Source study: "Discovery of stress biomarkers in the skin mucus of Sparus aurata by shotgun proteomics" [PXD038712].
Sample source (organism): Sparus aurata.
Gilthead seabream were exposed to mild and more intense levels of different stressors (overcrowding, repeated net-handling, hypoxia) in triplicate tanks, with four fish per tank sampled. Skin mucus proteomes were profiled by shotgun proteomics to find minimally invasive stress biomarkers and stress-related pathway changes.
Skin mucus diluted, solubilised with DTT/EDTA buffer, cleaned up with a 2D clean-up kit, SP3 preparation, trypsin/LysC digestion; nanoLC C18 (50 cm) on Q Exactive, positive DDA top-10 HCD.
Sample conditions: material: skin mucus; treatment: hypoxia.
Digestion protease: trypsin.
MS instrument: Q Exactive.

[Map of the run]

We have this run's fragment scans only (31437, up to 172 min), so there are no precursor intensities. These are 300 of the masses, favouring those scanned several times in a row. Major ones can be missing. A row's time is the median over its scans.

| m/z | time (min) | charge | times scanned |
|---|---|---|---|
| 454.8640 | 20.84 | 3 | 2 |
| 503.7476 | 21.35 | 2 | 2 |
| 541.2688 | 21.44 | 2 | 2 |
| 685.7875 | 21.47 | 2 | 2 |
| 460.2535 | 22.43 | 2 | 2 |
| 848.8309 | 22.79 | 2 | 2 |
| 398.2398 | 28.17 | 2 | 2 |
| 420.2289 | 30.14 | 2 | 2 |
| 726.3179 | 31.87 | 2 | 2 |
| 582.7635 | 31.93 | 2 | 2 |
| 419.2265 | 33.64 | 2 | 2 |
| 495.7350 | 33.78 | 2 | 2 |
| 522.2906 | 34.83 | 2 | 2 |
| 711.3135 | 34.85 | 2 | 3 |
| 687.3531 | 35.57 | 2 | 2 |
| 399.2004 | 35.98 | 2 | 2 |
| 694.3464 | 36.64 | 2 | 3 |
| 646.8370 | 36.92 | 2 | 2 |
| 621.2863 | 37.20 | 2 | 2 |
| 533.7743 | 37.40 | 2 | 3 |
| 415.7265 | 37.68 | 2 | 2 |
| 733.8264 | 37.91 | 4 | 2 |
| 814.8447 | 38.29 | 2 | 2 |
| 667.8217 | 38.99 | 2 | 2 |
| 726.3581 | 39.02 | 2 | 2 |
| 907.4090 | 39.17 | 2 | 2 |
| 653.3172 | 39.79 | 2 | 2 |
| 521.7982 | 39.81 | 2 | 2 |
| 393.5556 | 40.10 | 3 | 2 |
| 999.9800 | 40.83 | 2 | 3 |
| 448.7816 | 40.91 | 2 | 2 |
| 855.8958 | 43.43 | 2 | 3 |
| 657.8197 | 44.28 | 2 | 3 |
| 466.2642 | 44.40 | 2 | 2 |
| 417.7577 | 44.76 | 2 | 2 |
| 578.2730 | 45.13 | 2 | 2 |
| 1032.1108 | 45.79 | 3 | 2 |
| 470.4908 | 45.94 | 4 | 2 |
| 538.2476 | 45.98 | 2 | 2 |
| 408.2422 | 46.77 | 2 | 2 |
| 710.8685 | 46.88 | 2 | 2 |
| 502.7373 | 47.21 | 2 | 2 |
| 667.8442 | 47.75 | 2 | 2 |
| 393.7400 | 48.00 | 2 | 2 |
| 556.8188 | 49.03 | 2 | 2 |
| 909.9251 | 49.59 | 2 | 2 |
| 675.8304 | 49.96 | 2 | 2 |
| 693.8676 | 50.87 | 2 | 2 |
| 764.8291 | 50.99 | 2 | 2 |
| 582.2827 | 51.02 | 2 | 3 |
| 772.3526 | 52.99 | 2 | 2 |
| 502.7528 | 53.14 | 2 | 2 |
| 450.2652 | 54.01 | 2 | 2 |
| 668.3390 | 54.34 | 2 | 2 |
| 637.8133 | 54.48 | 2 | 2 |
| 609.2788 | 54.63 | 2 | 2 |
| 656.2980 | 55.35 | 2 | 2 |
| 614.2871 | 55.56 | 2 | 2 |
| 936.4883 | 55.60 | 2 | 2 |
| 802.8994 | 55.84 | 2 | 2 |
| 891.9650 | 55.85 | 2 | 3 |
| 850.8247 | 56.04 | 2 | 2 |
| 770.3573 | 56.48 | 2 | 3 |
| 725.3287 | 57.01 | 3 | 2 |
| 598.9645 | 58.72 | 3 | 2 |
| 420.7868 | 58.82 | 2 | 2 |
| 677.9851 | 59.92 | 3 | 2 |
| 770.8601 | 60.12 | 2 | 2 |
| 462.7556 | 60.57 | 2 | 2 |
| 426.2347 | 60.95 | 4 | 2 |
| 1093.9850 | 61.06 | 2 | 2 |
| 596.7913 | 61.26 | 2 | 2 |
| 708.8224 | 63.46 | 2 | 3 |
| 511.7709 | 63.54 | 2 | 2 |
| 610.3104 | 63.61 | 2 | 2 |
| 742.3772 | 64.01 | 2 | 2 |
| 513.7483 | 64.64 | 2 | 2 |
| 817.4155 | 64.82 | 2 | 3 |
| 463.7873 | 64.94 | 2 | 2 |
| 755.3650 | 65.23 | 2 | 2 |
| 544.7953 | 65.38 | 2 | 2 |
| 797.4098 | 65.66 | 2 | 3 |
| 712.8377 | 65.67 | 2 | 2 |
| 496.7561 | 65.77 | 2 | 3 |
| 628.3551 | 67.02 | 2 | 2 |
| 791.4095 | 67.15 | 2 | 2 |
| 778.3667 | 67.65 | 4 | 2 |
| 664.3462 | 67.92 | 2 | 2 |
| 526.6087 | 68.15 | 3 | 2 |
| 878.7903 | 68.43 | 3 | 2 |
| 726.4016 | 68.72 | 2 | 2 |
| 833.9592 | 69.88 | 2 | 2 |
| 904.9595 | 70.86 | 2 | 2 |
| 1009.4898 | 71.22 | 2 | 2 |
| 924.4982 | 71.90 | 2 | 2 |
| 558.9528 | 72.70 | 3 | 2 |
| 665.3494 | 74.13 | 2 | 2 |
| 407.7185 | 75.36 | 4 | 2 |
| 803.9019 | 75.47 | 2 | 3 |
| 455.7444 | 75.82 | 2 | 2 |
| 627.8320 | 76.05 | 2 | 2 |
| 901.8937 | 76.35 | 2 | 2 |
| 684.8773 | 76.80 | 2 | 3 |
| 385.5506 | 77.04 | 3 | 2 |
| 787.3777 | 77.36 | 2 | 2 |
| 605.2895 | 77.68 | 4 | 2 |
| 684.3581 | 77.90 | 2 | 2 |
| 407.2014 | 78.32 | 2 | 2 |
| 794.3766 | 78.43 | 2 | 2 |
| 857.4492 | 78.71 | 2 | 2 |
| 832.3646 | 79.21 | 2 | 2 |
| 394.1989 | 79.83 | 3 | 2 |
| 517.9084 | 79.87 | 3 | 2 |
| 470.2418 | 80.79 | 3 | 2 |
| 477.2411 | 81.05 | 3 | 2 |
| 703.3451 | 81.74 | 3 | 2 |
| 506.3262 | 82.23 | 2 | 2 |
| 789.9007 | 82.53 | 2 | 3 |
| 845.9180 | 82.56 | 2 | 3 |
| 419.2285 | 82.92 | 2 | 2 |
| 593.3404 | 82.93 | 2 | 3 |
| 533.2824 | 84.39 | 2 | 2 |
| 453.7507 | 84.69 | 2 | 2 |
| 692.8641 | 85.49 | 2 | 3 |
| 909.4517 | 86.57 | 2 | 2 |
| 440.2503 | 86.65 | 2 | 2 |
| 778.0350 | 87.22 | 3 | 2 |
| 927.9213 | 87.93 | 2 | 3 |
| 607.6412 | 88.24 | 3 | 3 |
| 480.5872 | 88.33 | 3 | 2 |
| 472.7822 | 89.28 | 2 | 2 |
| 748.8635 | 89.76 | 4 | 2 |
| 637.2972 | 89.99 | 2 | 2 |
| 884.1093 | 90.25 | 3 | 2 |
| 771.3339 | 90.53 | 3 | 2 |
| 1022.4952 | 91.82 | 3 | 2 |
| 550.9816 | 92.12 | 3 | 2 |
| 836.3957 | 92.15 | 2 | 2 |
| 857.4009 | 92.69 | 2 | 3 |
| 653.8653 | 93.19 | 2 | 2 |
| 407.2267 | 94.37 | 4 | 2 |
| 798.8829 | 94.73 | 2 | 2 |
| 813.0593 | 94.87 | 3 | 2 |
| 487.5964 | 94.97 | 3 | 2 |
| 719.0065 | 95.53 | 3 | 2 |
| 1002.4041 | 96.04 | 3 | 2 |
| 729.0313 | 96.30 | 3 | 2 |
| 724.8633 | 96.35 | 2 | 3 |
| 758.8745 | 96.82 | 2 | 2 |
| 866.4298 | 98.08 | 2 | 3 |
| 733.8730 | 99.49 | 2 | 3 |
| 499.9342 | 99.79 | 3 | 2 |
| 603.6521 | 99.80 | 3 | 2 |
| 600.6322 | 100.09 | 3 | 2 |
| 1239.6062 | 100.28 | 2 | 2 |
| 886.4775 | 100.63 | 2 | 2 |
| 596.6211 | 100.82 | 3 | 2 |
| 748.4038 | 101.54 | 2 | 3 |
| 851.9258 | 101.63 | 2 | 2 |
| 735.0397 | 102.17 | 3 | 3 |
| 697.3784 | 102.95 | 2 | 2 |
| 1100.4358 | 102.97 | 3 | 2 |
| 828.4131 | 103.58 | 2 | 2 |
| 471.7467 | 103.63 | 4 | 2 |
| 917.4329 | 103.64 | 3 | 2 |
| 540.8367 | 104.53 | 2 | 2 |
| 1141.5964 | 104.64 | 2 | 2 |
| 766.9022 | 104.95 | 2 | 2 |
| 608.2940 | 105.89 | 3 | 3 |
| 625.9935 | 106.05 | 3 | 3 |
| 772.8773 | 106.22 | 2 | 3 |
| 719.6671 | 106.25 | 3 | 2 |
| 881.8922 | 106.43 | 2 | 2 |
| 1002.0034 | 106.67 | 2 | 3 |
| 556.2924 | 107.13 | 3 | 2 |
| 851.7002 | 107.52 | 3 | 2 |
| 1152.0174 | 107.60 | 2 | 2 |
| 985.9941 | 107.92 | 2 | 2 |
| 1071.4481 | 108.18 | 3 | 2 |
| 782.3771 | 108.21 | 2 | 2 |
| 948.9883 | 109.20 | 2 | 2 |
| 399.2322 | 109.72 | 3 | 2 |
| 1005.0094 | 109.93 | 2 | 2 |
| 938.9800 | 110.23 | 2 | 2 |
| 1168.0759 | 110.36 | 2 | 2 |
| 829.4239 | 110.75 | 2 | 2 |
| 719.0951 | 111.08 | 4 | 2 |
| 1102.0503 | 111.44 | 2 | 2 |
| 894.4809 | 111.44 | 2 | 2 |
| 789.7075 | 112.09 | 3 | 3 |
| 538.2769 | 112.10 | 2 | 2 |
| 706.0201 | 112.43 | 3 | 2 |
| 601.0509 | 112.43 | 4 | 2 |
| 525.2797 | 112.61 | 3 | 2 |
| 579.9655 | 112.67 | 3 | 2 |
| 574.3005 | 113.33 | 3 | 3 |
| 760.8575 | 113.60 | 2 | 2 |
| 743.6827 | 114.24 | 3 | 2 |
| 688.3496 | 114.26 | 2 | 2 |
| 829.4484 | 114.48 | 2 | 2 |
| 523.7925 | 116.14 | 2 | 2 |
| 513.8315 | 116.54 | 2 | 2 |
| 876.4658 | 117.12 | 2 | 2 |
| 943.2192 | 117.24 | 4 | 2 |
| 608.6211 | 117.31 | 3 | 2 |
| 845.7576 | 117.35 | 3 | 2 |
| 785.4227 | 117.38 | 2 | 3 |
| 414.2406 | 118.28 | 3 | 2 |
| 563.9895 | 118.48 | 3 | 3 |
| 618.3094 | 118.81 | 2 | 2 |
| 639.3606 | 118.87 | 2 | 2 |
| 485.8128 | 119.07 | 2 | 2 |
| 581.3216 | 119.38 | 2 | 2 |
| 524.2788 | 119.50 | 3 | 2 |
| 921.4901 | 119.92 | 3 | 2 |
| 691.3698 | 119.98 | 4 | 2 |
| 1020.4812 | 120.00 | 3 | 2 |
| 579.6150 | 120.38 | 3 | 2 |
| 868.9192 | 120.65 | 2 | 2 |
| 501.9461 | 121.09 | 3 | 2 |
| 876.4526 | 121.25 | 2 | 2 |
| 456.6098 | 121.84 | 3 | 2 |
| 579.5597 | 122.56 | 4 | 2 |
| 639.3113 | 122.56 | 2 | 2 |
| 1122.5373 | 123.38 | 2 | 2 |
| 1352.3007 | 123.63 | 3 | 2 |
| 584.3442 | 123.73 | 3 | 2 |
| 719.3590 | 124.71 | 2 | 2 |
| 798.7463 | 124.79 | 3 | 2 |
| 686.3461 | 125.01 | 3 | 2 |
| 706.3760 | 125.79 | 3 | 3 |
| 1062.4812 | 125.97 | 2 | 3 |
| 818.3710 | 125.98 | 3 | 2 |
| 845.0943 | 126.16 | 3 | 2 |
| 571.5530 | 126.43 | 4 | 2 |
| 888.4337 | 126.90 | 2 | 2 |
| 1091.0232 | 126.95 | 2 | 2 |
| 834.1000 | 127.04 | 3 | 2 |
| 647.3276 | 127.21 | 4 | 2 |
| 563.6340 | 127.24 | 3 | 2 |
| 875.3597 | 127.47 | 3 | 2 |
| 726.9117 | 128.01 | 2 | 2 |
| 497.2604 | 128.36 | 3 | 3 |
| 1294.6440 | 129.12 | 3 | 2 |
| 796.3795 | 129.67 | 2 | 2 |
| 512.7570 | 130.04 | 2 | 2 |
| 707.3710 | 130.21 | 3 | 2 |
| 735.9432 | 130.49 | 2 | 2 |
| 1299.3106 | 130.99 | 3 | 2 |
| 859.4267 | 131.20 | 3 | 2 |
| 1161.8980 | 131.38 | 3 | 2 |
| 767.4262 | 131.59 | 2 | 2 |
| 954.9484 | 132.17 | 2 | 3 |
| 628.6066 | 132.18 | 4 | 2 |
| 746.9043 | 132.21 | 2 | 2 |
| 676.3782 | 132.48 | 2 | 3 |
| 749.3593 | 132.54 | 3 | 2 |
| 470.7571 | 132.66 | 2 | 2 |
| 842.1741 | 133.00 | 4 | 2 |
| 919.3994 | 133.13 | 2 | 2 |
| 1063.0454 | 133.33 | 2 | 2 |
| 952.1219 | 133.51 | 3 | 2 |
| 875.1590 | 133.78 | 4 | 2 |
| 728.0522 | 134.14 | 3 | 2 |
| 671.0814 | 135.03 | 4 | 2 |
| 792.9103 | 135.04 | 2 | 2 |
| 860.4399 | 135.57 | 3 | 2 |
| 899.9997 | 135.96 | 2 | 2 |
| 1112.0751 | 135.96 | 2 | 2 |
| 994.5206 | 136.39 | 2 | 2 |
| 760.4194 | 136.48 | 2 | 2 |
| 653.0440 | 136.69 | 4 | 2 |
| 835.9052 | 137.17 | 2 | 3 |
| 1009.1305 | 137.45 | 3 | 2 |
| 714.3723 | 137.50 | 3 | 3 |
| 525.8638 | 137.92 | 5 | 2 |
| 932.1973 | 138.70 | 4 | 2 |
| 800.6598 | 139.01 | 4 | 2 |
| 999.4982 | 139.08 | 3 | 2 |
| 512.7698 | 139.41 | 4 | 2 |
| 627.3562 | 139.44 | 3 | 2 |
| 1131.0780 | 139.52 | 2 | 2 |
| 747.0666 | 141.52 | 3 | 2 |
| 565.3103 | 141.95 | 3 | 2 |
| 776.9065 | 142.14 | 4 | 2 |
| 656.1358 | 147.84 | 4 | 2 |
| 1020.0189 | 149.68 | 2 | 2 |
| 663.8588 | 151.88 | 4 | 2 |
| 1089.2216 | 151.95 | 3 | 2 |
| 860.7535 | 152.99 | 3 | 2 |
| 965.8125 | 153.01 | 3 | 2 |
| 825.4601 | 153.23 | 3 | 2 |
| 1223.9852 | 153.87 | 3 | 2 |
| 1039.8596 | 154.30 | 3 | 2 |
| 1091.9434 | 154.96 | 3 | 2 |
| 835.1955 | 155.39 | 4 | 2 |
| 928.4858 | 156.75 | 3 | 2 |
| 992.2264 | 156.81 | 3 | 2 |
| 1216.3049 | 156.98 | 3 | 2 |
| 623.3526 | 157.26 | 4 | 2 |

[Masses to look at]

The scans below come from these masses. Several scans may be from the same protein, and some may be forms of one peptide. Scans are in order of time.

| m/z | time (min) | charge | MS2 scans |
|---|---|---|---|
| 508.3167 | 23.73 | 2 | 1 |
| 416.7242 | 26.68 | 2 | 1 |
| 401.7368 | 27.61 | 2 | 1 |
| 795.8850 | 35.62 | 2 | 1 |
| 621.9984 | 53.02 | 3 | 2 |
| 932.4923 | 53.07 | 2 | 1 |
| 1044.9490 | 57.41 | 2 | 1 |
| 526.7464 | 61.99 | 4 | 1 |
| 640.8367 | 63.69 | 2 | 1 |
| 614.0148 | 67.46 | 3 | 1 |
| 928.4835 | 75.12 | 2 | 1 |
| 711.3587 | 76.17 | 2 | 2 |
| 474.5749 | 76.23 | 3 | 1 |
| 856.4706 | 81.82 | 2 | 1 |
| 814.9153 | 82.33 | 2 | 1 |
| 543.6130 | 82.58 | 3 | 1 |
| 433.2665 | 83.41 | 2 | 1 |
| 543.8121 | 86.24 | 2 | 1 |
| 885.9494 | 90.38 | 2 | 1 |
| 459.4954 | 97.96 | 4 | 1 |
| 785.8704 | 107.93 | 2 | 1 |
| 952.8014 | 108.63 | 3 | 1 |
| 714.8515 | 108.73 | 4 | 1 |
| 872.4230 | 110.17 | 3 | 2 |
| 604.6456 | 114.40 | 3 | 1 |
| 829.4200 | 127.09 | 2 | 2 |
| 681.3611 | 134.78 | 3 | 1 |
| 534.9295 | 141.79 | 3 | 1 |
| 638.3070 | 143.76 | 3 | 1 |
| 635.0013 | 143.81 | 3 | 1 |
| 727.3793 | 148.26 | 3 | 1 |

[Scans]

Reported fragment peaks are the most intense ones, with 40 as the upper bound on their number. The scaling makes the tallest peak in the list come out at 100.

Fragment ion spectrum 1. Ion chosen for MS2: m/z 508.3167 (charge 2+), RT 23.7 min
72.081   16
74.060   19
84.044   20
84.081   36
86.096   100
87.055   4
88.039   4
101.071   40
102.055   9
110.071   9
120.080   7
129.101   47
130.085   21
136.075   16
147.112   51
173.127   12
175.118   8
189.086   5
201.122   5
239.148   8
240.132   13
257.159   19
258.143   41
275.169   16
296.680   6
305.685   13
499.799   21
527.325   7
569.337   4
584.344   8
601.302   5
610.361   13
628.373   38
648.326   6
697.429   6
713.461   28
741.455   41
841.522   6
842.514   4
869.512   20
Marked peaks:
147.112,y(1)+ +K
275.169,y(2)+ +Q
527.325,b(5)+
628.373,b(6)+ +T
741.455,b(7)+ +I
869.512,b(8)+ +Q
129.101,y(1)-H2O+
130.085,y(1)-NH3+
257.159,y(2)-H2O+
258.143,y(2)-NH3+
610.361,b(6)-H2O+
305.685,b(6)-H2O++
713.461,a(7)+
841.522,a(8)+
499.799,precursor-NH3++
173.127,internal VT-CO
201.122,internal VT
72.081,imm. V
74.060,imm. T
84.044,imm. Q-NH3
84.081,imm. K-NH3
86.096,imm. L/I
101.071,imm. Q
Call: RAVVTTIQK
Match confidence: very high, 99%
Protein: Keratin 97 (LOC115578798, A0A671TRP5) (or a close relative)

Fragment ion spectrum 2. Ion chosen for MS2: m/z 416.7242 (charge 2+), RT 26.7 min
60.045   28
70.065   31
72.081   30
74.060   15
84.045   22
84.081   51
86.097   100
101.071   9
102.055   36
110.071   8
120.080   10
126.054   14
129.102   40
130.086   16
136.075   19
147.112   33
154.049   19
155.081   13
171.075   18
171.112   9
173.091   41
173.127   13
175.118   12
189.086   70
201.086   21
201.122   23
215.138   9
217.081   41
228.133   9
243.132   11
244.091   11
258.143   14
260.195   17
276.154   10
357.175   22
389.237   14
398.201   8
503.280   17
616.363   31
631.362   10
Marked peaks:
147.112,y(1)+ +K
260.195,y(2)+ +L
389.237,y(3)+ +E
503.280,y(4)+ +N
616.363,y(5)+ +I
217.081,b(2)+ +SE
129.102,y(1)-H2O+
130.086,y(1)-NH3+
60.045,a(1)+
189.086,a(2)+
357.175,internal EIN
84.045,imm. E-H2O
84.081,imm. K-NH3
86.097,imm. L/I
102.055,imm. E
Call: SEINELK
Match confidence: high, 95%
Protein: Keratin 97 (LOC115578798, A0A671TRP5) (or a close relative)

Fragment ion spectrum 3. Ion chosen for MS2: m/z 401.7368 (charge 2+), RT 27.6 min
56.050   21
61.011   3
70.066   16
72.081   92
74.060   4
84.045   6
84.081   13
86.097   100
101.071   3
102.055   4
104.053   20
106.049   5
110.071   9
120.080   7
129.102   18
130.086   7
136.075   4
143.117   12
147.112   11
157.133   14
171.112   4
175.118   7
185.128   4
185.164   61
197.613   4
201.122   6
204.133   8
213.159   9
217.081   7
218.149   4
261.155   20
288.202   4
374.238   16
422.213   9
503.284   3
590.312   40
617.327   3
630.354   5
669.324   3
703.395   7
Marked peaks:
147.112,y(1)+ +K
204.133,y(2)+ +G
261.155,y(3)+ +G
374.238,y(4)+ +L
503.284,y(5)+ +E
590.312,y(6)+ +S
703.395,y(7)+ +I
213.159,b(2)+ +VI
129.102,y(1)-H2O+
130.086,y(1)-NH3+
185.164,a(2)+
143.117,internal LG-CO
171.112,internal LG
201.122,internal IS
217.081,internal SE
72.081,imm. V
84.045,imm. E-H2O
84.081,imm. K-NH3
86.097,imm. L/I
102.055,imm. E
Call: VISELGGK
Match confidence: very high, 99%
Protein: Large ribosomal subunit protein P2 (LOC115579752, A0A671TSZ7)

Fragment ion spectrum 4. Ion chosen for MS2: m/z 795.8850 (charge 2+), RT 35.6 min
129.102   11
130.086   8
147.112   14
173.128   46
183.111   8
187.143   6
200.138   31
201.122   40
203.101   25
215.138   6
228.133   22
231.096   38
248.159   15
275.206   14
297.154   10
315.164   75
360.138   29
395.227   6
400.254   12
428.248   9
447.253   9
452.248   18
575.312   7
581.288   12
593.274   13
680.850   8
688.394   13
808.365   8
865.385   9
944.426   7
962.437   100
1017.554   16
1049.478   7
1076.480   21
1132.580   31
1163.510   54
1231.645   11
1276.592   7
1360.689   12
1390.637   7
Marked peaks:
147.112,y(1)+ +K
248.159,y(2)+ +T
593.274,y(5)+ +SEE
808.365,y(7)+ +SQ
865.385,y(8)+ +G
962.437,y(9)+ +P
1076.480,y(10)+ +N
1163.510,y(11)+ +S
1276.592,y(12)+ +I
1390.637,y(13)+ +N
201.122,b(2)+ +SI
315.164,b(3)+ +N
428.248,b(4)+ +I
129.102,y(1)-H2O+
130.086,y(1)-NH3+
944.426,y(9)-H2O+
183.111,b(2)-H2O+
297.154,b(3)-H2O+
173.128,a(2)+
400.254,a(4)+
200.138,internal IN-CO
203.101,internal ET-CO
228.133,internal IN
231.096,internal ET
360.138,internal EET
Call: SINISNPGSQSEETK
Match confidence: very high, 99%
Protein: SCY1 like pseudokinase 2 (SCYL2, A0A671VR99)

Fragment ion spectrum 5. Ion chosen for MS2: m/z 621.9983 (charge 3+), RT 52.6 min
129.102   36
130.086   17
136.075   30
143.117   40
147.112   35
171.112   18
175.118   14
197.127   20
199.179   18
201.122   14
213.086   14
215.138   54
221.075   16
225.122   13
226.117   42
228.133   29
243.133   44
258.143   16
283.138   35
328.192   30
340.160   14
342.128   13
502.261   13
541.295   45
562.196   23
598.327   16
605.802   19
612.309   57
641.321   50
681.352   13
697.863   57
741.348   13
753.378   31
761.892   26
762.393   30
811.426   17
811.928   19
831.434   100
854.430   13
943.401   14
Marked peaks:
147.112,y(1)+ +K
541.295,y(5)+
605.802,y(11)++
641.321,y(12)++ +A
697.863,y(13)++ +I
761.892,y(14)++ +Q
811.426,y(15)++ +V
243.133,b(2)+ +EL
129.102,y(1)-H2O+
130.086,y(1)-NH3+
258.143,y(2)-H2O+
753.378,y(14)-NH3++
225.122,b(2)-H2O+
215.138,a(2)+
762.393,y(14)++ M+1
811.928,y(15)++ M+1
Call: ELVQIAGRPTEEPPAEK
Match confidence: high, 90%
Protein: Protein phosphatase 1G (PPM1G, A0A671YMP4)

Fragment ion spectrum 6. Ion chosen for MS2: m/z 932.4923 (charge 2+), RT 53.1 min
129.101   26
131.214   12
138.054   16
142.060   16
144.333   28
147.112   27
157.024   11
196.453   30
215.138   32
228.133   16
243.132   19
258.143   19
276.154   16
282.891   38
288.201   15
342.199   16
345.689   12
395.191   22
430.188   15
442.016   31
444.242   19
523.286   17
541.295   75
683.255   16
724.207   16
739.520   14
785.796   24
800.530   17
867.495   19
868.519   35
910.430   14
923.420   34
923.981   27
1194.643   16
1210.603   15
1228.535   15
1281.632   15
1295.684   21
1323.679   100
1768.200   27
The same neutral mass as scan 5, in a different charge state and at about the same time. Shared peaks include that scan's b(2)+, y(1)+ and y(5)+.
Marked peaks:
147.112,y(1)+ +K
276.154,y(2)+ +E
444.242,y(4)+ +PA
541.295,y(5)+ +P
1210.603,y(11)+
1281.632,y(12)+ +A
243.132,b(2)+ +EL
342.199,b(3)+ +V
867.495,b(8)+
1194.643,b(11)+ +PTE
1323.679,b(12)+ +E
129.101,y(1)-H2O+
258.143,y(2)-H2O+
523.286,y(5)-H2O+
215.138,a(2)+
1295.684,a(12)+
923.981,precursor-NH3++
228.133,internal VQ
395.191,internal EPPA
Call: ELVQIAGRPTEEPPAEK
Match confidence: very high, 99%
Protein: Protein phosphatase 1G (PPM1G, A0A671YMP4)

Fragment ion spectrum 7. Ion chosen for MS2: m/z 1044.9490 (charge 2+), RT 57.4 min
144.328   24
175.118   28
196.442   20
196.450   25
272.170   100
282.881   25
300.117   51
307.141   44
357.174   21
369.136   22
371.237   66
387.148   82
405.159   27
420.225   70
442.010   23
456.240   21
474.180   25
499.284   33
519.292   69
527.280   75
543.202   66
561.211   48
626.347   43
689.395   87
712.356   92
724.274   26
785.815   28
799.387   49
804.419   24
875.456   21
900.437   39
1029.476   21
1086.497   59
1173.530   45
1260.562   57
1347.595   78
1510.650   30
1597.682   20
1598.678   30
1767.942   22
Marked peaks:
175.118,y(1)+ +R
272.170,y(2)+ +P
371.237,y(3)+ +V
712.356,y(6)+ +PED
799.387,y(7)+ +S
900.437,y(8)+ +T
1029.476,y(9)+ +E
1086.497,y(10)+ +G
1173.530,y(11)+ +S
1260.562,y(12)+ +S
1347.595,y(13)+ +S
1510.650,y(14)+ +Y
1597.682,y(15)+ +S
405.159,b(4)+
300.117,b(3)-H2O+
387.148,b(4)-H2O+
474.180,b(5)-H2O+
561.211,b(6)-H2O+
724.274,b(7)-H2O+
1598.678,y(15)+ M+1
Call: [Acetyl]-SSTSSSYSSSGETSPEDVPR
Match confidence: very high, 99%
Protein: non-specific serine/threonine protein kinase (ARAF, A0A671UW21)

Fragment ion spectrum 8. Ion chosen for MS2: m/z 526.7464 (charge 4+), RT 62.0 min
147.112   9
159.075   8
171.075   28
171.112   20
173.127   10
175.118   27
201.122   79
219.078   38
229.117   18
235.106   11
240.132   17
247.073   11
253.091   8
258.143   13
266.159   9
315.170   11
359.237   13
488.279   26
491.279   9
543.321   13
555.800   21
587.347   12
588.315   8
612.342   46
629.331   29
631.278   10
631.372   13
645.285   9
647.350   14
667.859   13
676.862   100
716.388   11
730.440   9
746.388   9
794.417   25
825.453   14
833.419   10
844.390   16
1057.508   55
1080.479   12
Marked peaks:
175.118,y(1)+ +R
359.237,y(3)+ +LA
488.279,y(4)+ +E
587.347,y(5)+ +V
716.388,y(6)+ +E
1057.508,y(9)+ +PED
844.390,y(14)++
645.285,y(16)+++ +DM
171.112,b(2)+ +AV
258.143,a(3)+
Call: AVDMSYDHKPEDEVELAR
Match confidence: high, 90%
Protein: Protein phosphatase 1G (PPM1G, A0A671YMP4)

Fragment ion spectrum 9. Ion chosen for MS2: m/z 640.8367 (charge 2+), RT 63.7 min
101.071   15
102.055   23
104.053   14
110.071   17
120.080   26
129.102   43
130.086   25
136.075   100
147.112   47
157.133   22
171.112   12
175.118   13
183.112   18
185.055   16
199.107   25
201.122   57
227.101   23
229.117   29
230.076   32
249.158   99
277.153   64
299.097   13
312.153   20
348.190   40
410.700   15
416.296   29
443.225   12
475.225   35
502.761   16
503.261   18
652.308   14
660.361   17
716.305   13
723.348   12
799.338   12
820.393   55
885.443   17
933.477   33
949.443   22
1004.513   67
Marked peaks:
147.112,y(1)+ +K
416.296,y(3)+ +LR
660.361,y(5)+ +ED
820.393,y(6)+ +C[Carbamidomethyl]
410.700,y(6)++
933.477,y(7)+ +I
1004.513,y(8)+ +A
502.761,y(8)++
277.153,b(2)+ +YL
348.190,b(3)+ +A
129.102,y(1)-H2O+
130.086,y(1)-NH3+
249.158,a(2)+
201.122,internal DL-CO
229.117,internal DL
102.055,imm. E
136.075,imm. Y
503.261,y(8)++ M+1
Call: YLAIC[Carbamidomethyl]EDLRK
Match confidence: very high, 99%
Protein: Keratin 97 (LOC115578798, A0A671TRP5) (or a close relative)

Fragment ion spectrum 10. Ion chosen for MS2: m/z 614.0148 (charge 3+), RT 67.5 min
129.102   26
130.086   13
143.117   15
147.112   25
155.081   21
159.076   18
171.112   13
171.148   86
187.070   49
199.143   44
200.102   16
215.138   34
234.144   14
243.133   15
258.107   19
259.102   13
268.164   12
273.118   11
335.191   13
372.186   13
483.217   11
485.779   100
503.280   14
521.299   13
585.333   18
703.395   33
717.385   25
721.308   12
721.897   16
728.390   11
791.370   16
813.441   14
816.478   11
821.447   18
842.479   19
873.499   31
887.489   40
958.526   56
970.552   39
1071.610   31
Marked peaks:
147.112,y(1)+ +K
717.385,y(6)+
887.489,y(8)+ +GI
958.526,y(9)+ +A
1071.610,y(10)+ +I
721.897,y(14)++
821.447,y(16)++ +AQ
199.143,b(2)+ +VV
129.102,y(1)-H2O+
130.086,y(1)-NH3+
813.441,y(7)-NH3+
171.148,a(2)+
259.102,internal SGN
273.118,internal QSG
372.186,internal SGNI
Call: VVAQSGNIIAGIANEQKK
Match confidence: high, 90%
Protein: GMP synthase [glutamine-hydrolyzing] (GMPS, A0A671YAN0)

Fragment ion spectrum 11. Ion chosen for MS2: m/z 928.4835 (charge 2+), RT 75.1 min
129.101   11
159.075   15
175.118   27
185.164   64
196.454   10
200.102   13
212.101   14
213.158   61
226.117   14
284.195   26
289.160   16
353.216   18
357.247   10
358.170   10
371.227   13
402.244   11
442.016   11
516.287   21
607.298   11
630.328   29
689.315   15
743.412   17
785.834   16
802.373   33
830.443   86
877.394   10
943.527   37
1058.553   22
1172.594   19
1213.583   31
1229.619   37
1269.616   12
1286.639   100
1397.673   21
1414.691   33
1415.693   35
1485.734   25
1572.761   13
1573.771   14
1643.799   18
Marked peaks:
175.118,y(1)+ +R
289.160,y(2)+ +N
402.244,y(3)+ +L
516.287,y(4)+ +N
630.328,y(5)+ +N
743.412,y(6)+ +L
830.443,y(7)+ +S
943.527,y(8)+ +I
1058.553,y(9)+ +D
1172.594,y(10)+ +N
1229.619,y(11)+ +G
1286.639,y(12)+ +G
1414.691,y(13)+ +Q
1485.734,y(14)+ +A
1572.761,y(15)+ +S
1643.799,y(16)+ +A
213.158,b(2)+ +LV
284.195,b(3)+ +A
371.227,b(4)+ +S
1269.616,y(12)-NH3+
1397.673,y(13)-NH3+
353.216,b(4)-H2O+
185.164,a(2)+
159.075,internal AS
200.102,internal AQ
358.170,internal ASAQ
1415.693,y(13)+ M+1
1573.771,y(15)+ M+1
Call: LVASAQGGNDISLNNLNR
Match confidence: very high, 99%
Protein: Epidermal growth factor receptor substrate 15-like 1 (LOC115572394, A0A671YVW7)

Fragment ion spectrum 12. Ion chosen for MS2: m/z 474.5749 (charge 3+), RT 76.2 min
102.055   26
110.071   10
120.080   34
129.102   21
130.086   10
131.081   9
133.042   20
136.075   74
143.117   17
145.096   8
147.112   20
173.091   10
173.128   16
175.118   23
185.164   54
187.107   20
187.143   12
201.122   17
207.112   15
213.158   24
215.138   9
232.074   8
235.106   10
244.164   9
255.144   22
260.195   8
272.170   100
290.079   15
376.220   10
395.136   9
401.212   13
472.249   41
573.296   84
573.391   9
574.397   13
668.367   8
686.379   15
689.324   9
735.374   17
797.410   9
Marked peaks:
175.118,y(1)+ +R
272.170,y(2)+ +P
401.212,y(3)+ +E
472.249,y(4)+ +A
573.296,y(5)+ +T
686.379,y(6)+ +L
213.158,b(2)+ +VL
376.220,b(3)+ +Y
255.144,y(2)-NH3+
668.367,y(6)-H2O+
797.410,y(7)-H2O+
185.164,a(2)+
145.096,internal TA-CO
173.091,internal TA
187.143,internal LT-CO
207.112,internal YA-CO
215.138,internal LT
232.074,internal AC[Carbamidomethyl]
235.106,internal YA
290.079,internal C[Carbamidomethyl]E
395.136,internal YAC[Carbamidomethyl]
102.055,imm. E
133.042,imm. C(cam)
136.075,imm. Y
Call: VLYAC[Carbamidomethyl]ELTAEPR
Match confidence: very high, 99%
Protein: Elongation factor 2 (EEF2, A0A671UK57)

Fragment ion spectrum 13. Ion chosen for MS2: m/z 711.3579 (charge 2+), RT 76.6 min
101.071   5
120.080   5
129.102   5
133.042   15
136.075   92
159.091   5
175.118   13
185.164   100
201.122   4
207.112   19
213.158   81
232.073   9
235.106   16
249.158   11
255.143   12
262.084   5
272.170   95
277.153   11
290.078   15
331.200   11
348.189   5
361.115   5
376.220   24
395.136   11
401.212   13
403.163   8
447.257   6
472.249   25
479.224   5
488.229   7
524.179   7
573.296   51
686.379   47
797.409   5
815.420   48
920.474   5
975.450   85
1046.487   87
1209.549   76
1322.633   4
The same neutral mass as scan 12, at another charge and at about the same time. Recurring here: that scan's b(2)+, b(3)+, y(1)+, y(2)+, y(3)+, y(4)+, y(5)+ and y(6)+.
Marked peaks:
175.118,y(1)+ +R
272.170,y(2)+ +P
401.212,y(3)+ +E
472.249,y(4)+ +A
573.296,y(5)+ +T
686.379,y(6)+ +L
815.420,y(7)+ +E
975.450,y(8)+ +C[Carbamidomethyl]
488.229,y(8)++
1046.487,y(9)+ +A
1209.549,y(10)+ +Y
1322.633,y(11)+ +L
213.158,b(2)+ +VL
376.220,b(3)+ +Y
447.257,b(4)+ +A
255.143,y(2)-NH3+
797.409,y(7)-H2O+
479.224,y(8)-H2O++
185.164,a(2)+
207.112,internal YA-CO
232.073,internal AC[Carbamidomethyl]
235.106,internal YA
249.158,internal LY-CO
262.084,internal C[Carbamidomethyl]E-CO
277.153,internal LY
290.078,internal C[Carbamidomethyl]E
348.189,internal LYA
361.115,internal AC[Carbamidomethyl]E
395.136,internal YAC[Carbamidomethyl]
403.163,internal C[Carbamidomethyl]EL
524.179,internal YAC[Carbamidomethyl]E
133.042,imm. C(cam)
136.075,imm. Y
Call: VLYAC[Carbamidomethyl]ELTAEPR
Match confidence: very high, 99%
Protein: Elongation factor 2 (EEF2, A0A671UK57)

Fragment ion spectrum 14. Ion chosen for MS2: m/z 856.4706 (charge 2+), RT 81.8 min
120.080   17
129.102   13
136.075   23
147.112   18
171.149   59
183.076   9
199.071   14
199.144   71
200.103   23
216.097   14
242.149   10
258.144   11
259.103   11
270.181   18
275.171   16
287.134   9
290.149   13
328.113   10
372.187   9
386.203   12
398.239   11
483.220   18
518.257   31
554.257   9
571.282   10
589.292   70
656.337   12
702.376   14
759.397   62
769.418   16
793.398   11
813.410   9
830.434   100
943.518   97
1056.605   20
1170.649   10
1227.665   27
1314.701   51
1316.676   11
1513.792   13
Against scan 10, this peptide measures about 128.10 Da lighter. Shared peaks include that scan's b(2)+ and y(1)+. Shifted by that mass: that scan's y(6)+ to 589.292 (y(5)+ here), y(8)+ to 759.397 (y(7)+ here), y(9)+ to 830.434 (y(8)+ here), y(10)+ to 943.518 (y(9)+ here).
Marked peaks:
147.112,y(1)+ +K
275.171,y(2)+ +Q
518.257,y(4)+ +NE
589.292,y(5)+ +A
702.376,y(6)+ +I
759.397,y(7)+ +G
830.434,y(8)+ +A
943.518,y(9)+ +I
1056.605,y(10)+ +I
1170.649,y(11)+ +N
1227.665,y(12)+ +G
1314.701,y(13)+ +S
1513.792,y(15)+ +AQ
199.144,b(2)+ +VV
270.181,b(3)+ +A
398.239,b(4)+ +Q
656.337,b(7)+ +SGN
769.418,b(8)+ +I
129.102,y(1)-H2O+
258.144,y(2)-NH3+
386.203,y(3)-H2O+
571.282,y(5)-H2O+
813.410,y(8)-NH3+
171.149,a(2)+
200.103,internal AQ
216.097,internal QS
242.149,internal IAG
259.103,internal SGN
287.134,internal AQS
372.187,internal SGNI
Call: VVAQSGNIIAGIANEQK
Match confidence: very high, 99%
Protein: GMP synthase [glutamine-hydrolyzing] (GMPS, A0A671YAN0)

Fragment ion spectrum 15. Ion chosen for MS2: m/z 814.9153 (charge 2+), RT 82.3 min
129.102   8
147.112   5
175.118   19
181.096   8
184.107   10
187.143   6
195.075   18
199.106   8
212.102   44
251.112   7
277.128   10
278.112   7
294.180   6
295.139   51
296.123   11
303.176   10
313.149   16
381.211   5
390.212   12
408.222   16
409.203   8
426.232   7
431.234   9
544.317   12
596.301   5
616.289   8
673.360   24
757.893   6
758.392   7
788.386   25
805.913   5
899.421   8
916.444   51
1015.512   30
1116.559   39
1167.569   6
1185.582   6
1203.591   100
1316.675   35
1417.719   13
Marked peaks:
175.118,y(1)+ +R
303.176,y(2)+ +Q
431.234,y(3)+ +Q
544.317,y(4)+ +L
673.360,y(5)+ +E
788.386,y(6)+ +D
916.444,y(7)+ +Q
1015.512,y(8)+ +V
1116.559,y(9)+ +T
1203.591,y(10)+ +S
1316.675,y(11)+ +L
1417.719,y(12)+ +T
757.893,y(13)++ +P
212.102,b(2)+ +NP
313.149,b(3)+ +T
426.232,b(4)+ +L
899.421,y(7)-NH3+
1185.582,y(10)-H2O+
195.075,b(2)-NH3+
295.139,b(3)-H2O+
296.123,b(3)-NH3+
408.222,b(4)-H2O+
409.203,b(4)-NH3+
596.301,b(6)-H2O+
184.107,a(2)+
805.913,precursor-H2O++
181.096,internal PT-H2O
199.106,internal PT
758.392,y(13)++ M+1
Call: NPTLSTVQDELQQR
Match confidence: very high, 99%
Protein: protein-serine/threonine phosphatase (SSH3, A0A671WYH6)

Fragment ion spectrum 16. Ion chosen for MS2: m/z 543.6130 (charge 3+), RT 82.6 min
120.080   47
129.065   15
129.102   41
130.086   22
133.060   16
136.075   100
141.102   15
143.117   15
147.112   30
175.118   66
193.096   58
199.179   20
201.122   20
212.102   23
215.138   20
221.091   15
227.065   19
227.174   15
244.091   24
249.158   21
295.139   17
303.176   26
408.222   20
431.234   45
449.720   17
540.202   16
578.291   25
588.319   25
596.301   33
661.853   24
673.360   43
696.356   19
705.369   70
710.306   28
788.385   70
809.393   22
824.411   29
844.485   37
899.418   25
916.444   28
The same neutral mass as scan 15, in a different charge state and at about the same time. Recurring here: that scan's b(2)+, y(1)+, y(2)+, y(3)+, y(5)+, y(6)+ and y(7)+.
Marked peaks:
175.118,y(1)+ +R
303.176,y(2)+ +Q
431.234,y(3)+ +Q
673.360,y(5)+ +EL
788.385,y(6)+ +D
916.444,y(7)+ +Q
212.102,b(2)+ +NP
899.418,y(7)-NH3+
449.720,y(7)-H2O++
295.139,b(3)-H2O+
408.222,b(4)-H2O+
596.301,b(6)-H2O+
696.356,b(7)-NH3+
824.411,b(8)-NH3+
Call: NPTLSTVQDELQQR
Match confidence: very high, 99%
Protein: protein-serine/threonine phosphatase (SSH3, A0A671WYH6)

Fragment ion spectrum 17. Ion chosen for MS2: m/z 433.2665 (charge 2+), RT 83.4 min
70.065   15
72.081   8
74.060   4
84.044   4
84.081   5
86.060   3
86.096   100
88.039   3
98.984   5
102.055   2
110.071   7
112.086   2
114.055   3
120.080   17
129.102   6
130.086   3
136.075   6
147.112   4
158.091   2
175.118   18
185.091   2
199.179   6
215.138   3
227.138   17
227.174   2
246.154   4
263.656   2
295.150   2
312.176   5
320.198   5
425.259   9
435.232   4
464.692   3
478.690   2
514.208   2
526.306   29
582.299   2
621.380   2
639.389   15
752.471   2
Marked peaks:
175.118,y(1)+ +R
312.176,y(2)+ +H
425.259,y(3)+ +L
526.306,y(4)+ +T
263.656,y(4)++
639.389,y(5)+ +L
320.198,y(5)++
752.471,y(6)+ +L
114.055,b(1)+ +[Acetyl]-A
227.138,b(2)+ +L
158.091,y(1)-NH3+
295.150,y(2)-NH3+
621.380,y(5)-H2O+
86.060,a(1)+
199.179,internal LL-CO
215.138,internal LT
227.174,internal LL
74.060,imm. T
86.096,imm. L/I
110.071,imm. H
112.086,imm. R-NH3
Call: [Acetyl]-ALLTLHR
Match confidence: very high, 99%
Protein: protein-serine/threonine phosphatase (SSH3, A0A671WYH6)

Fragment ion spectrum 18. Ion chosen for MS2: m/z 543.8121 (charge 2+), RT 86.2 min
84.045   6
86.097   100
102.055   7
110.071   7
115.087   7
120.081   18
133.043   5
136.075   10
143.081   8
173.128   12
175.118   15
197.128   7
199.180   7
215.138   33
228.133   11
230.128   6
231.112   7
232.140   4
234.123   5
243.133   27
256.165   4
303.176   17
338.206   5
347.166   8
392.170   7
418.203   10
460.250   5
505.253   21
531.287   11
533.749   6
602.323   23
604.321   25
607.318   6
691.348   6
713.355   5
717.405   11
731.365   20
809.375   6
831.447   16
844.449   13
Marked peaks:
175.118,y(1)+ +R
232.140,y(2)+ +G
392.170,y(3)+ +C[Carbamidomethyl]
505.253,y(4)+ +L
604.321,y(5)+ +V
717.405,y(6)+ +L
831.447,y(7)+ +N
143.081,b(2)+ +AA
256.165,b(3)+ +L
115.087,a(2)+
228.133,internal LN
86.097,imm. L/I
133.043,imm. C(cam)
Call: AALNLVLC[Carbamidomethyl]GR
Match confidence: high, 90%
Protein: AIG1-type G domain-containing protein (LOC115581333, A0A671UDH9)
Looks chimeric with: ELLEALDAGR, 2+, precursor 543.79. Ions: b(2)+ 243.133, y(3)+ 303.176, y(4)+ 418.203, y(5)+ 531.287, y(6)+ 602.323, y(7)+ 731.365, y(8)+ 844.449

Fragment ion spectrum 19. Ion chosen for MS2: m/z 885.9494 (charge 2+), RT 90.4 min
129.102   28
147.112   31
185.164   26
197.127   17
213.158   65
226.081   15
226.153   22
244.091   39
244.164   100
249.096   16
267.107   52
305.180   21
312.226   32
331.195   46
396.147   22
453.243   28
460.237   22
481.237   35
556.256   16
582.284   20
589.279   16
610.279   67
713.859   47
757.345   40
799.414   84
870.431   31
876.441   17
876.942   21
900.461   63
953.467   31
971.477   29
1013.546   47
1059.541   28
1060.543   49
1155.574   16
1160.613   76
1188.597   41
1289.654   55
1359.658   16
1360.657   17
Marked peaks: none made
Call: unassigned

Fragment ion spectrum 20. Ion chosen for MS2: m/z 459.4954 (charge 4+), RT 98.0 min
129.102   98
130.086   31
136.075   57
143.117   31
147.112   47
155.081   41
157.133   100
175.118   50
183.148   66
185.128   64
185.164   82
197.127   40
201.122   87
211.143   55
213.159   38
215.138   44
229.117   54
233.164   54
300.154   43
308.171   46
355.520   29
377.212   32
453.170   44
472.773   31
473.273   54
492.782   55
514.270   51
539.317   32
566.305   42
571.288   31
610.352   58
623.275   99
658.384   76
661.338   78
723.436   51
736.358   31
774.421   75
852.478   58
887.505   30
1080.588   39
Marked peaks:
175.118,y(1)+ +R
377.212,y(3)+ +TT
514.270,y(4)+ +H
661.338,y(5)+ +F
774.421,y(6)+ +L
887.505,y(7)+ +L
492.782,y(8)++ +P
308.171,b(3)+ +AVH
623.275,b(6)+ +AED
736.358,b(7)+ +L
1080.588,y(9)-H2O+
143.117,a(2)+
453.170,internal HAED
Call: AVHAEDLNPLLFHTTR isolated at M+1
Match confidence: very high, 98%
Protein: non-specific serine/threonine protein kinase (ARAF, A0A671UW21)

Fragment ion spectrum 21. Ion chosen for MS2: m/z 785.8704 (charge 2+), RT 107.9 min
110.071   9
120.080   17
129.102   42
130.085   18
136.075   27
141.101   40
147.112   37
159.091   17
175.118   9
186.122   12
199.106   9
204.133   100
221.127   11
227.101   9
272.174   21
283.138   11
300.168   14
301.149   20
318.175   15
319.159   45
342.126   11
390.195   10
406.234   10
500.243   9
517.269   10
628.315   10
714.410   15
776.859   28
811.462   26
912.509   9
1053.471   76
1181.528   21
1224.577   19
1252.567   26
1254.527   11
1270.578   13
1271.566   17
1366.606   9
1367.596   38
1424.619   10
Marked peaks:
147.112,y(1)+ +K
204.133,y(2)+ +G
319.159,y(3)+ +N[Deamidated]
390.195,y(4)+ +A
1271.566,y(11)+
300.168,b(2)+ +LW
628.315,b(5)+ +GDR
1053.471,b(8)+ +YFD
1181.528,b(9)+ +Q
1252.567,b(10)+ +A
1367.596,b(11)+ +N[Deamidated]
1424.619,b(12)+ +G
129.102,y(1)-H2O+
130.085,y(1)-NH3+
186.122,y(2)-H2O+
301.149,y(3)-H2O+
1254.527,y(11)-NH3+
272.174,a(2)+
1224.577,a(10)+
776.859,precursor-H2O++
120.080,imm. F
136.075,imm. Y
159.091,imm. W
Call: LWGDRYFDQAN[Deamidated]GK
Match confidence: very high, 99%
Protein: Elongation factor 2 (EEF2, A0A671UK57)

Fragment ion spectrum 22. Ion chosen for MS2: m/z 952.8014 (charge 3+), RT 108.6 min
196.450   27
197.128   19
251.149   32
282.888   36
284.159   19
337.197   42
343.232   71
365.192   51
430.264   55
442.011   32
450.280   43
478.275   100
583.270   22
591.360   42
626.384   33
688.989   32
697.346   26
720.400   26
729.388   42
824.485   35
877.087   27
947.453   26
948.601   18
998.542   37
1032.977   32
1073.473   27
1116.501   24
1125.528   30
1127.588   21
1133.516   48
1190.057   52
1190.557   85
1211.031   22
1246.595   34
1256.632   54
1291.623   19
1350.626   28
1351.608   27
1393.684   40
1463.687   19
Marked peaks:
343.232,y(3)+ +PVK
430.264,y(4)+ +S
626.384,y(6)+ +PV
824.485,y(8)+ +PT
998.542,y(10)+ +SS
1127.588,y(11)+ +E
1256.632,y(12)+ +E
1393.684,y(13)+ +H
697.346,y(13)++
1133.516,y(21)++
1190.057,y(22)++ +L
1246.595,y(23)++ +L
877.087,y(24)+++ +H
365.192,b(4)+
478.275,b(5)+ +L
591.360,b(6)+ +L
720.400,b(7)+ +E
1463.687,b(14)+
337.197,a(4)+
450.280,a(5)+
197.128,internal PV
251.149,internal HL
284.159,internal PVS
1190.557,y(22)++ M+1
Call: GAVHLLEEGEEADLHEESSPTPVSPVK
Match confidence: very high, 99%
Protein: protein-serine/threonine phosphatase (SSH3, A0A671WYH6)

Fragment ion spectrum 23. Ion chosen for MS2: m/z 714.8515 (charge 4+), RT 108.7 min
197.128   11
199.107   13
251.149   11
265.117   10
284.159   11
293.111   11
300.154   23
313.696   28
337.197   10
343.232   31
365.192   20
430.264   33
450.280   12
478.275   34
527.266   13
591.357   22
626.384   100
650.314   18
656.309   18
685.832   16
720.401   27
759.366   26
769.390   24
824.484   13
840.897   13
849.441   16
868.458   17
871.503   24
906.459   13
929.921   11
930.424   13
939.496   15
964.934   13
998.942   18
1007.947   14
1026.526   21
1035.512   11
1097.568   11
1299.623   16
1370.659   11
The same neutral mass as scan 22, in a different charge state and at about the same time. Shared peaks include that scan's b(4)+, b(5)+, b(6)+, b(7)+, y(3)+, y(4)+, y(6)+ and y(8)+.
Marked peaks:
343.232,y(3)+ +PVK
430.264,y(4)+ +S
626.384,y(6)+ +PV
313.696,y(6)++
824.484,y(8)+ +PT
365.192,b(4)+
478.275,b(5)+ +L
591.357,b(6)+ +L
720.401,b(7)+ +E
849.441,b(8)+ +E
906.459,b(9)+ +G
1035.512,b(10)+ +E
929.921,b(17)++
1007.947,b(19)-H2O++
337.197,a(4)+
450.280,a(5)+
197.128,internal PV
199.107,internal PT
251.149,internal HL
284.159,internal PVS
930.424,b(17)++ M+1
Call: GAVHLLEEGEEADLHEESSPTPVSPVK
Match confidence: high, 90%
Protein: protein-serine/threonine phosphatase (SSH3, A0A671WYH6)
Looks chimeric with: AVEYYFASDASAVIEHTNR, 3+, precursor 715.01. Ions: b(3)+ 300.154, y(4)+ 527.266, y(5)+ 656.309, y(6)+ 769.390, y(7)+ 868.458, y(8)+ 939.496, y(9)+ 1026.526, y(10)+ 1097.568, y(12)+ 1299.623, y(13)+ 1370.659

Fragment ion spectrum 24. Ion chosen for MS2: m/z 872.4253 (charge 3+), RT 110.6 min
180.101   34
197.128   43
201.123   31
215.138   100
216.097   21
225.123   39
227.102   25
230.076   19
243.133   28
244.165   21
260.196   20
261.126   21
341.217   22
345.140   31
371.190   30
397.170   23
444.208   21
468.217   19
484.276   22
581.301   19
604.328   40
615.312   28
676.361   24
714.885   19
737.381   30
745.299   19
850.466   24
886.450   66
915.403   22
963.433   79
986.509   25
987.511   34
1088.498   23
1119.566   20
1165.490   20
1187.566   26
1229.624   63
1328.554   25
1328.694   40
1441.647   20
Marked peaks:
260.196,y(2)+ +LK
737.381,y(6)+
850.466,y(7)+ +I
1229.624,y(11)+
615.312,y(11)++
1328.694,y(12)+ +V
886.450,y(16)++
986.509,y(18)++ +SI
243.133,b(2)+ +EL
225.123,b(2)-H2O+
397.170,b(4)-H2O+
215.138,a(2)+
201.123,internal SI
216.097,internal SQ
230.076,internal DN
345.140,internal SQE
444.208,internal SQEV
Call: ELGDNDSISQEVVGNAHIENYALK
Match confidence: high, 90%
Protein: Vacuolar protein sorting-associated protein VTA1 homolog (VTA1, A0A671TWW8)

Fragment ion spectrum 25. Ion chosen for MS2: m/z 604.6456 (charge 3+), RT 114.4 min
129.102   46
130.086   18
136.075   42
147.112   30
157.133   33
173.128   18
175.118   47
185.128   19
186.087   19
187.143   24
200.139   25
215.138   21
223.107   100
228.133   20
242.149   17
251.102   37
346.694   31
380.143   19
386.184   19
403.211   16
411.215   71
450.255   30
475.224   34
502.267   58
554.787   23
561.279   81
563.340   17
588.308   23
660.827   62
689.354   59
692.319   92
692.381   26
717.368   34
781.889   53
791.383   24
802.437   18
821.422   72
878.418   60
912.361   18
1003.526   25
Marked peaks:
175.118,y(1)+ +R
403.211,y(3)+ +PM
561.279,y(5)+ +GT
692.319,y(6)+ +M
791.383,y(7)+ +V
878.418,y(8)+ +S
450.255,b(4)+
563.340,b(5)+ +I
692.381,b(6)+ +E
346.694,b(6)++
821.422,b(7)+ +E
411.215,b(7)++
386.184,y(3)-NH3+
1003.526,b(9)-H2O+
502.267,b(9)-H2O++
Call: RGHVIEEISVMGTPMR
Match confidence: very high, 99%
Protein: Elongation factor 2 (EEF2, A0A671UK57)

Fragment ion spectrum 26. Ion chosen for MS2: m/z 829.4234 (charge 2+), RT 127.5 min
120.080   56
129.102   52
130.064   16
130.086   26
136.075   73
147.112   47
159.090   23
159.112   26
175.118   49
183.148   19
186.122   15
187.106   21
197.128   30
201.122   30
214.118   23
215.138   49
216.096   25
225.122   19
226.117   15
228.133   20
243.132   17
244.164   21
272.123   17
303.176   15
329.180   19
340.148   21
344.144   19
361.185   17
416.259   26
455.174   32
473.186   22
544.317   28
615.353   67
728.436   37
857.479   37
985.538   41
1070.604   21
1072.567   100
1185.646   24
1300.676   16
Marked peaks:
175.118,y(1)+ +R
303.176,y(2)+ +Q
416.259,y(3)+ +L
544.317,y(4)+ +Q
615.353,y(5)+ +A
728.436,y(6)+ +I
857.479,y(7)+ +E
985.538,y(8)+ +Q
1072.567,y(9)+ +S
1185.646,y(10)+ +L
1300.676,y(11)+ +D
243.132,b(2)+ +EL
473.186,b(4)+ +DD
225.122,b(2)-H2O+
340.148,b(3)-H2O+
455.174,b(4)-H2O+
215.138,a(2)+
201.122,internal LS
216.096,internal SQ
329.180,internal LSQ
344.144,internal LDD
Call: ELDDLSQEIAQLQR
Match confidence: high, 95%
Protein: Epidermal growth factor receptor substrate 15-like 1 (LOC115572394, A0A671YVW7)

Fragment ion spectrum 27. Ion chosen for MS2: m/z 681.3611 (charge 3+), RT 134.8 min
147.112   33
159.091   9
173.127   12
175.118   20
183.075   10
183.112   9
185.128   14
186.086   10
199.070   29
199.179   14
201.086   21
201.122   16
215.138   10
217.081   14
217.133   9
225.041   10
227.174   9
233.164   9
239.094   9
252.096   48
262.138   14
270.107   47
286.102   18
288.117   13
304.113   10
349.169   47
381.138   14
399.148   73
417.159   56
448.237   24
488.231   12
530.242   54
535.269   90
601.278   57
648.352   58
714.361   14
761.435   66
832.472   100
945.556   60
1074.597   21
Marked peaks: none made
Call: none found

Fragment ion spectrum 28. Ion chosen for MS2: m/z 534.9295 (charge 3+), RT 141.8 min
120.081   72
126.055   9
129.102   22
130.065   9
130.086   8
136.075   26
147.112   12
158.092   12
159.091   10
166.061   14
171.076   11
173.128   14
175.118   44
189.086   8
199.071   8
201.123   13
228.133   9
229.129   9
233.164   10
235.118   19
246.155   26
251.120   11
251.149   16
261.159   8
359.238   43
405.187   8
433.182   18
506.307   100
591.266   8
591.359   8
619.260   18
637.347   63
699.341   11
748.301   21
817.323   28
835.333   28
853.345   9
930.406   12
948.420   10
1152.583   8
Marked peaks:
175.118,y(1)+ +R
246.155,y(2)+ +A
359.238,y(3)+ +L
506.307,y(4)+ +F
637.347,y(5)+ +M
1152.583,y(9)+
853.345,b(7)+
158.092,y(1)-NH3+
229.129,y(2)-NH3+
199.071,b(2)-H2O+
433.182,b(4)-H2O+
619.260,b(5)-H2O+
748.301,b(6)-H2O+
835.333,b(7)-H2O+
948.420,b(8)-H2O+
189.086,a(2)+
173.128,internal SL-CO
201.123,internal SL
233.164,internal FL-CO
235.118,internal PH
261.159,internal FL
120.081,imm. F
159.091,imm. W
Call: ESPHWESLMFLAR
Match confidence: very high, 99%
Protein: GMP synthase [glutamine-hydrolyzing] (GMPS, A0A671YAN0)

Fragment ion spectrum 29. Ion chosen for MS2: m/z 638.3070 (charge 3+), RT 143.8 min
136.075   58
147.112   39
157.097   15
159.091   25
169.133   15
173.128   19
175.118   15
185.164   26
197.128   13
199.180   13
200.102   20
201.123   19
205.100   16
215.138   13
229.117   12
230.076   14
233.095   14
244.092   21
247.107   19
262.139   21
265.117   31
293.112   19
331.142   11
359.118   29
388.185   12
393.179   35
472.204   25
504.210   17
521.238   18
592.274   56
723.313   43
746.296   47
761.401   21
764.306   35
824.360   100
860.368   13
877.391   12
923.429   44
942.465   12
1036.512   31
Marked peaks:
147.112,y(1)+ +K
262.139,y(2)+ +D
393.179,y(3)+ +M
521.238,y(4)+ +Q
592.274,y(5)+ +A
723.313,y(6)+ +M
824.360,y(7)+ +T
923.429,y(8)+ +V
1036.512,y(9)+ +L
293.112,b(2)+ +EY
764.306,b(6)+
877.391,b(7)+ +I
504.210,y(4)-NH3+
388.185,b(3)-H2O+
746.296,b(6)-H2O+
860.368,b(7)-NH3+
265.117,a(2)+
173.128,internal VT-CO
200.102,internal AQ
201.123,internal VT
205.100,internal TM-CO
229.117,internal ID
230.076,internal DN
233.095,internal TM
244.092,internal NE
331.142,internal MAQ
359.118,internal DNE
472.204,internal IDNE
136.075,imm. Y
Call: EYIDNEILVTMAQMDK
Match confidence: very high, 99%
Protein: protein-serine/threonine phosphatase (SSH3, A0A671WYH6)

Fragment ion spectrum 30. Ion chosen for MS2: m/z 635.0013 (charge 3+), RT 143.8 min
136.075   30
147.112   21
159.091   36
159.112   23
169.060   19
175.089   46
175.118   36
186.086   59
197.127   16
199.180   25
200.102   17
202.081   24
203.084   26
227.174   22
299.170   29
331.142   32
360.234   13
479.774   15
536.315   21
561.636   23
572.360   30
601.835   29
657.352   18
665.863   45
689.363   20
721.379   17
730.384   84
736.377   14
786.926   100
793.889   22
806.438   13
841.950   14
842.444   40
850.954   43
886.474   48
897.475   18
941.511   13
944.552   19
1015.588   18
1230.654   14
Marked peaks:
175.118,y(1)+ +R
572.360,y(4)+ +QLR
479.774,y(8)++
536.315,y(9)++ +L
601.835,y(10)++ +M
665.863,y(11)++ +Q
730.384,y(12)++ +E
786.926,y(13)++ +L
850.954,y(14)++ +Q
886.474,y(15)++ +A
203.084,b(2)+ +MA
331.142,b(3)+ +Q
941.511,y(8)-NH3+
657.352,y(11)-NH3++
721.379,y(12)-H2O++
841.950,y(14)-H2O++
842.444,y(14)-NH3++
175.089,a(2)+
200.102,internal AQ
Call: MAQLEQMLSALDQLRR
Match confidence: very high, 99%
Protein: Signal transducer and activator of transcription (STAT3, A0A671XUB0)

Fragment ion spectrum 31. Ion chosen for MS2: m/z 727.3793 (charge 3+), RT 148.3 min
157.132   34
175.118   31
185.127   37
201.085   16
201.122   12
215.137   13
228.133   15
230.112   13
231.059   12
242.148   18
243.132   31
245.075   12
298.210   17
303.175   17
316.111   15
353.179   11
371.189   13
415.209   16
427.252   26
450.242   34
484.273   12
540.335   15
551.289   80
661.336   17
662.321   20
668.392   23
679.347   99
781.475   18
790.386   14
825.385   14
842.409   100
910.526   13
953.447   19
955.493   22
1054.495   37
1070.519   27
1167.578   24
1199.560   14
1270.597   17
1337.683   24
Marked peaks:
175.118,y(1)+ +R
303.175,y(2)+ +Q
450.242,y(3)+ +F
551.289,y(4)+ +T
679.347,y(5)+ +Q
842.409,y(6)+ +Y
955.493,y(7)+ +L
1070.519,y(8)+ +D
1199.560,y(9)+ +E
1270.597,y(10)+ +A
185.127,b(2)+ +AL
298.210,b(3)+ +L
427.252,b(4)+ +E
540.335,b(5)+ +L
668.392,b(6)+ +Q
781.475,b(7)+ +L
661.336,y(5)-H2O+
662.321,y(5)-NH3+
825.385,y(6)-NH3+
157.132,a(2)+
201.085,internal EA
215.137,internal LE-CO
230.112,internal QT
242.148,internal LQ
243.132,internal LE
245.075,internal ED
316.111,internal AED
353.179,internal ELQ-H2O
371.189,internal ELQ
484.273,internal LELQ
Call: ALLELQLEAEDLYQTFQR
Match confidence: very high, 99%
Protein: Elongation factor 2 (EEF2, A0A671UK57)
Looks chimeric with: DDNTATGAVGLLTYDLFHMK, 3+, precursor 728.02. Ions: b(2)+ 231.059, y(3)+ 415.209, y(6)+ 790.386, y(7)+ 953.447, y(8)+ 1054.495, y(9)+ 1167.578, y(11)+ 1337.683

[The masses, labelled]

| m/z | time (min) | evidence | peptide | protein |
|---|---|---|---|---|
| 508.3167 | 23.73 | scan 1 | RAVVTTIQK | Keratin 97 (A0A671TRP5) (or a close relative) |
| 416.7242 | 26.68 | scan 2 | SEINELK | Keratin 97 (A0A671TRP5) (or a close relative) |
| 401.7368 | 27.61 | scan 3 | VISELGGK | Large ribosomal subunit protein P2 (A0A671TSZ7) |
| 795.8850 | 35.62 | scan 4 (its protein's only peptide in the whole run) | SINISNPGSQSEETK | SCYL2 (rests on one peptide) |
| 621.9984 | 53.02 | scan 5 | ELVQIAGRPTEEPPAEK | PPM1G |
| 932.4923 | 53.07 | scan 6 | ELVQIAGRPTEEPPAEK | PPM1G |
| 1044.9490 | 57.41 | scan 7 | [Acetyl]-SSTSSSYSSSGETSPEDVPR | ARAF |
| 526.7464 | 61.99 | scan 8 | AVDMSYDHKPEDEVELAR | PPM1G |
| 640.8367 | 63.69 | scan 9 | YLAIC[Carbamidomethyl]EDLRK | Keratin 97 (A0A671TRP5) (or a close relative) |
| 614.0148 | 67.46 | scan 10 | VVAQSGNIIAGIANEQKK | GMPS |
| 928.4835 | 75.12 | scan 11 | LVASAQGGNDISLNNLNR | Epidermal growth factor receptor substrate 15-like 1 (A0A671YVW7) |
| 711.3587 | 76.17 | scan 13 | VLYAC[Carbamidomethyl]ELTAEPR | EEF2 |
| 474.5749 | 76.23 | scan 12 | VLYAC[Carbamidomethyl]ELTAEPR | EEF2 |
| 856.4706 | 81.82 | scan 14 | VVAQSGNIIAGIANEQK | GMPS |
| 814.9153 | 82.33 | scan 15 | NPTLSTVQDELQQR | SSH3 |
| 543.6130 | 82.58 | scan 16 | NPTLSTVQDELQQR | SSH3 |
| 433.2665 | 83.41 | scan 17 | [Acetyl]-ALLTLHR | SSH3 |
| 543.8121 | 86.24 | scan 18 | AALNLVLC[Carbamidomethyl]GR | AIG1-type G domain-containing protein (A0A671UDH9) |
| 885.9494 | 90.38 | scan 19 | unknown | - |
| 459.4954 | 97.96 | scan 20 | AVHAEDLNPLLFHTTR isolated at M+1 | ARAF |
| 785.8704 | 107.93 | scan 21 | LWGDRYFDQAN[Deamidated]GK | EEF2 |
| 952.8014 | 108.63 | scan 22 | GAVHLLEEGEEADLHEESSPTPVSPVK | SSH3 |
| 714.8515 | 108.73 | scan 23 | GAVHLLEEGEEADLHEESSPTPVSPVK | SSH3 |
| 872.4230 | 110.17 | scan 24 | ELGDNDSISQEVVGNAHIENYALK | VTA1 |
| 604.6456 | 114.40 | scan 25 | RGHVIEEISVMGTPMR | EEF2 |
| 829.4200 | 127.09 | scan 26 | ELDDLSQEIAQLQR | Epidermal growth factor receptor substrate 15-like 1 (A0A671YVW7) |
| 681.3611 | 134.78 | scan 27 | unknown | - |
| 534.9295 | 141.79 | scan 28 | ESPHWESLMFLAR | GMPS |
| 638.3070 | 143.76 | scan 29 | EYIDNEILVTMAQMDK | SSH3 |
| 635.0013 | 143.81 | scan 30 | MAQLEQMLSALDQLRR | STAT3 |
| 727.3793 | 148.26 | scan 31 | ALLELQLEAEDLYQTFQR | EEF2 |

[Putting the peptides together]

- Scans 1, 2 and 9: 3 peptides of Keratin 97 (LOC115578798, A0A671TRP5). These scans cover residues 117-126, 282-288 and 379-387 of its 430 residues.
- Scans 5, 6 and 8: 2 peptides of Protein phosphatase 1G (PPM1G, A0A671YMP4). These scans cover residues 110-126 and 377-394 of its 561 residues.
- Scans 7 and 20: 2 peptides of non-specific serine/threonine protein kinase (ARAF, A0A671UW21). These scans cover residues 2-21 and 589-604 of its 608 residues.
- Scans 10, 14 and 28: 3 peptides of GMP synthase [glutamine-hydrolyzing] (GMPS, A0A671YAN0). These scans cover residues 163-180 and 533-545 of its 690 residues.
- Scans 11 and 26: 2 peptides of Epidermal growth factor receptor substrate 15-like 1 (LOC115572394, A0A671YVW7). These scans cover residues 77-94 and 419-432 of its 838 residues.
- Scans 12, 13, 21, 25 and 31: 4 peptides of Elongation factor 2 (EEF2, A0A671UK57). These scans cover residues 165-182, 262-274, 730-741 and 769-784 of its 860 residues.
- Scans 15, 16, 17, 22, 23 and 29: 4 peptides of protein-serine/threonine phosphatase (SSH3, A0A671WYH6). These scans cover residues 2-22, 37-63 and 283-298 of its 521 residues.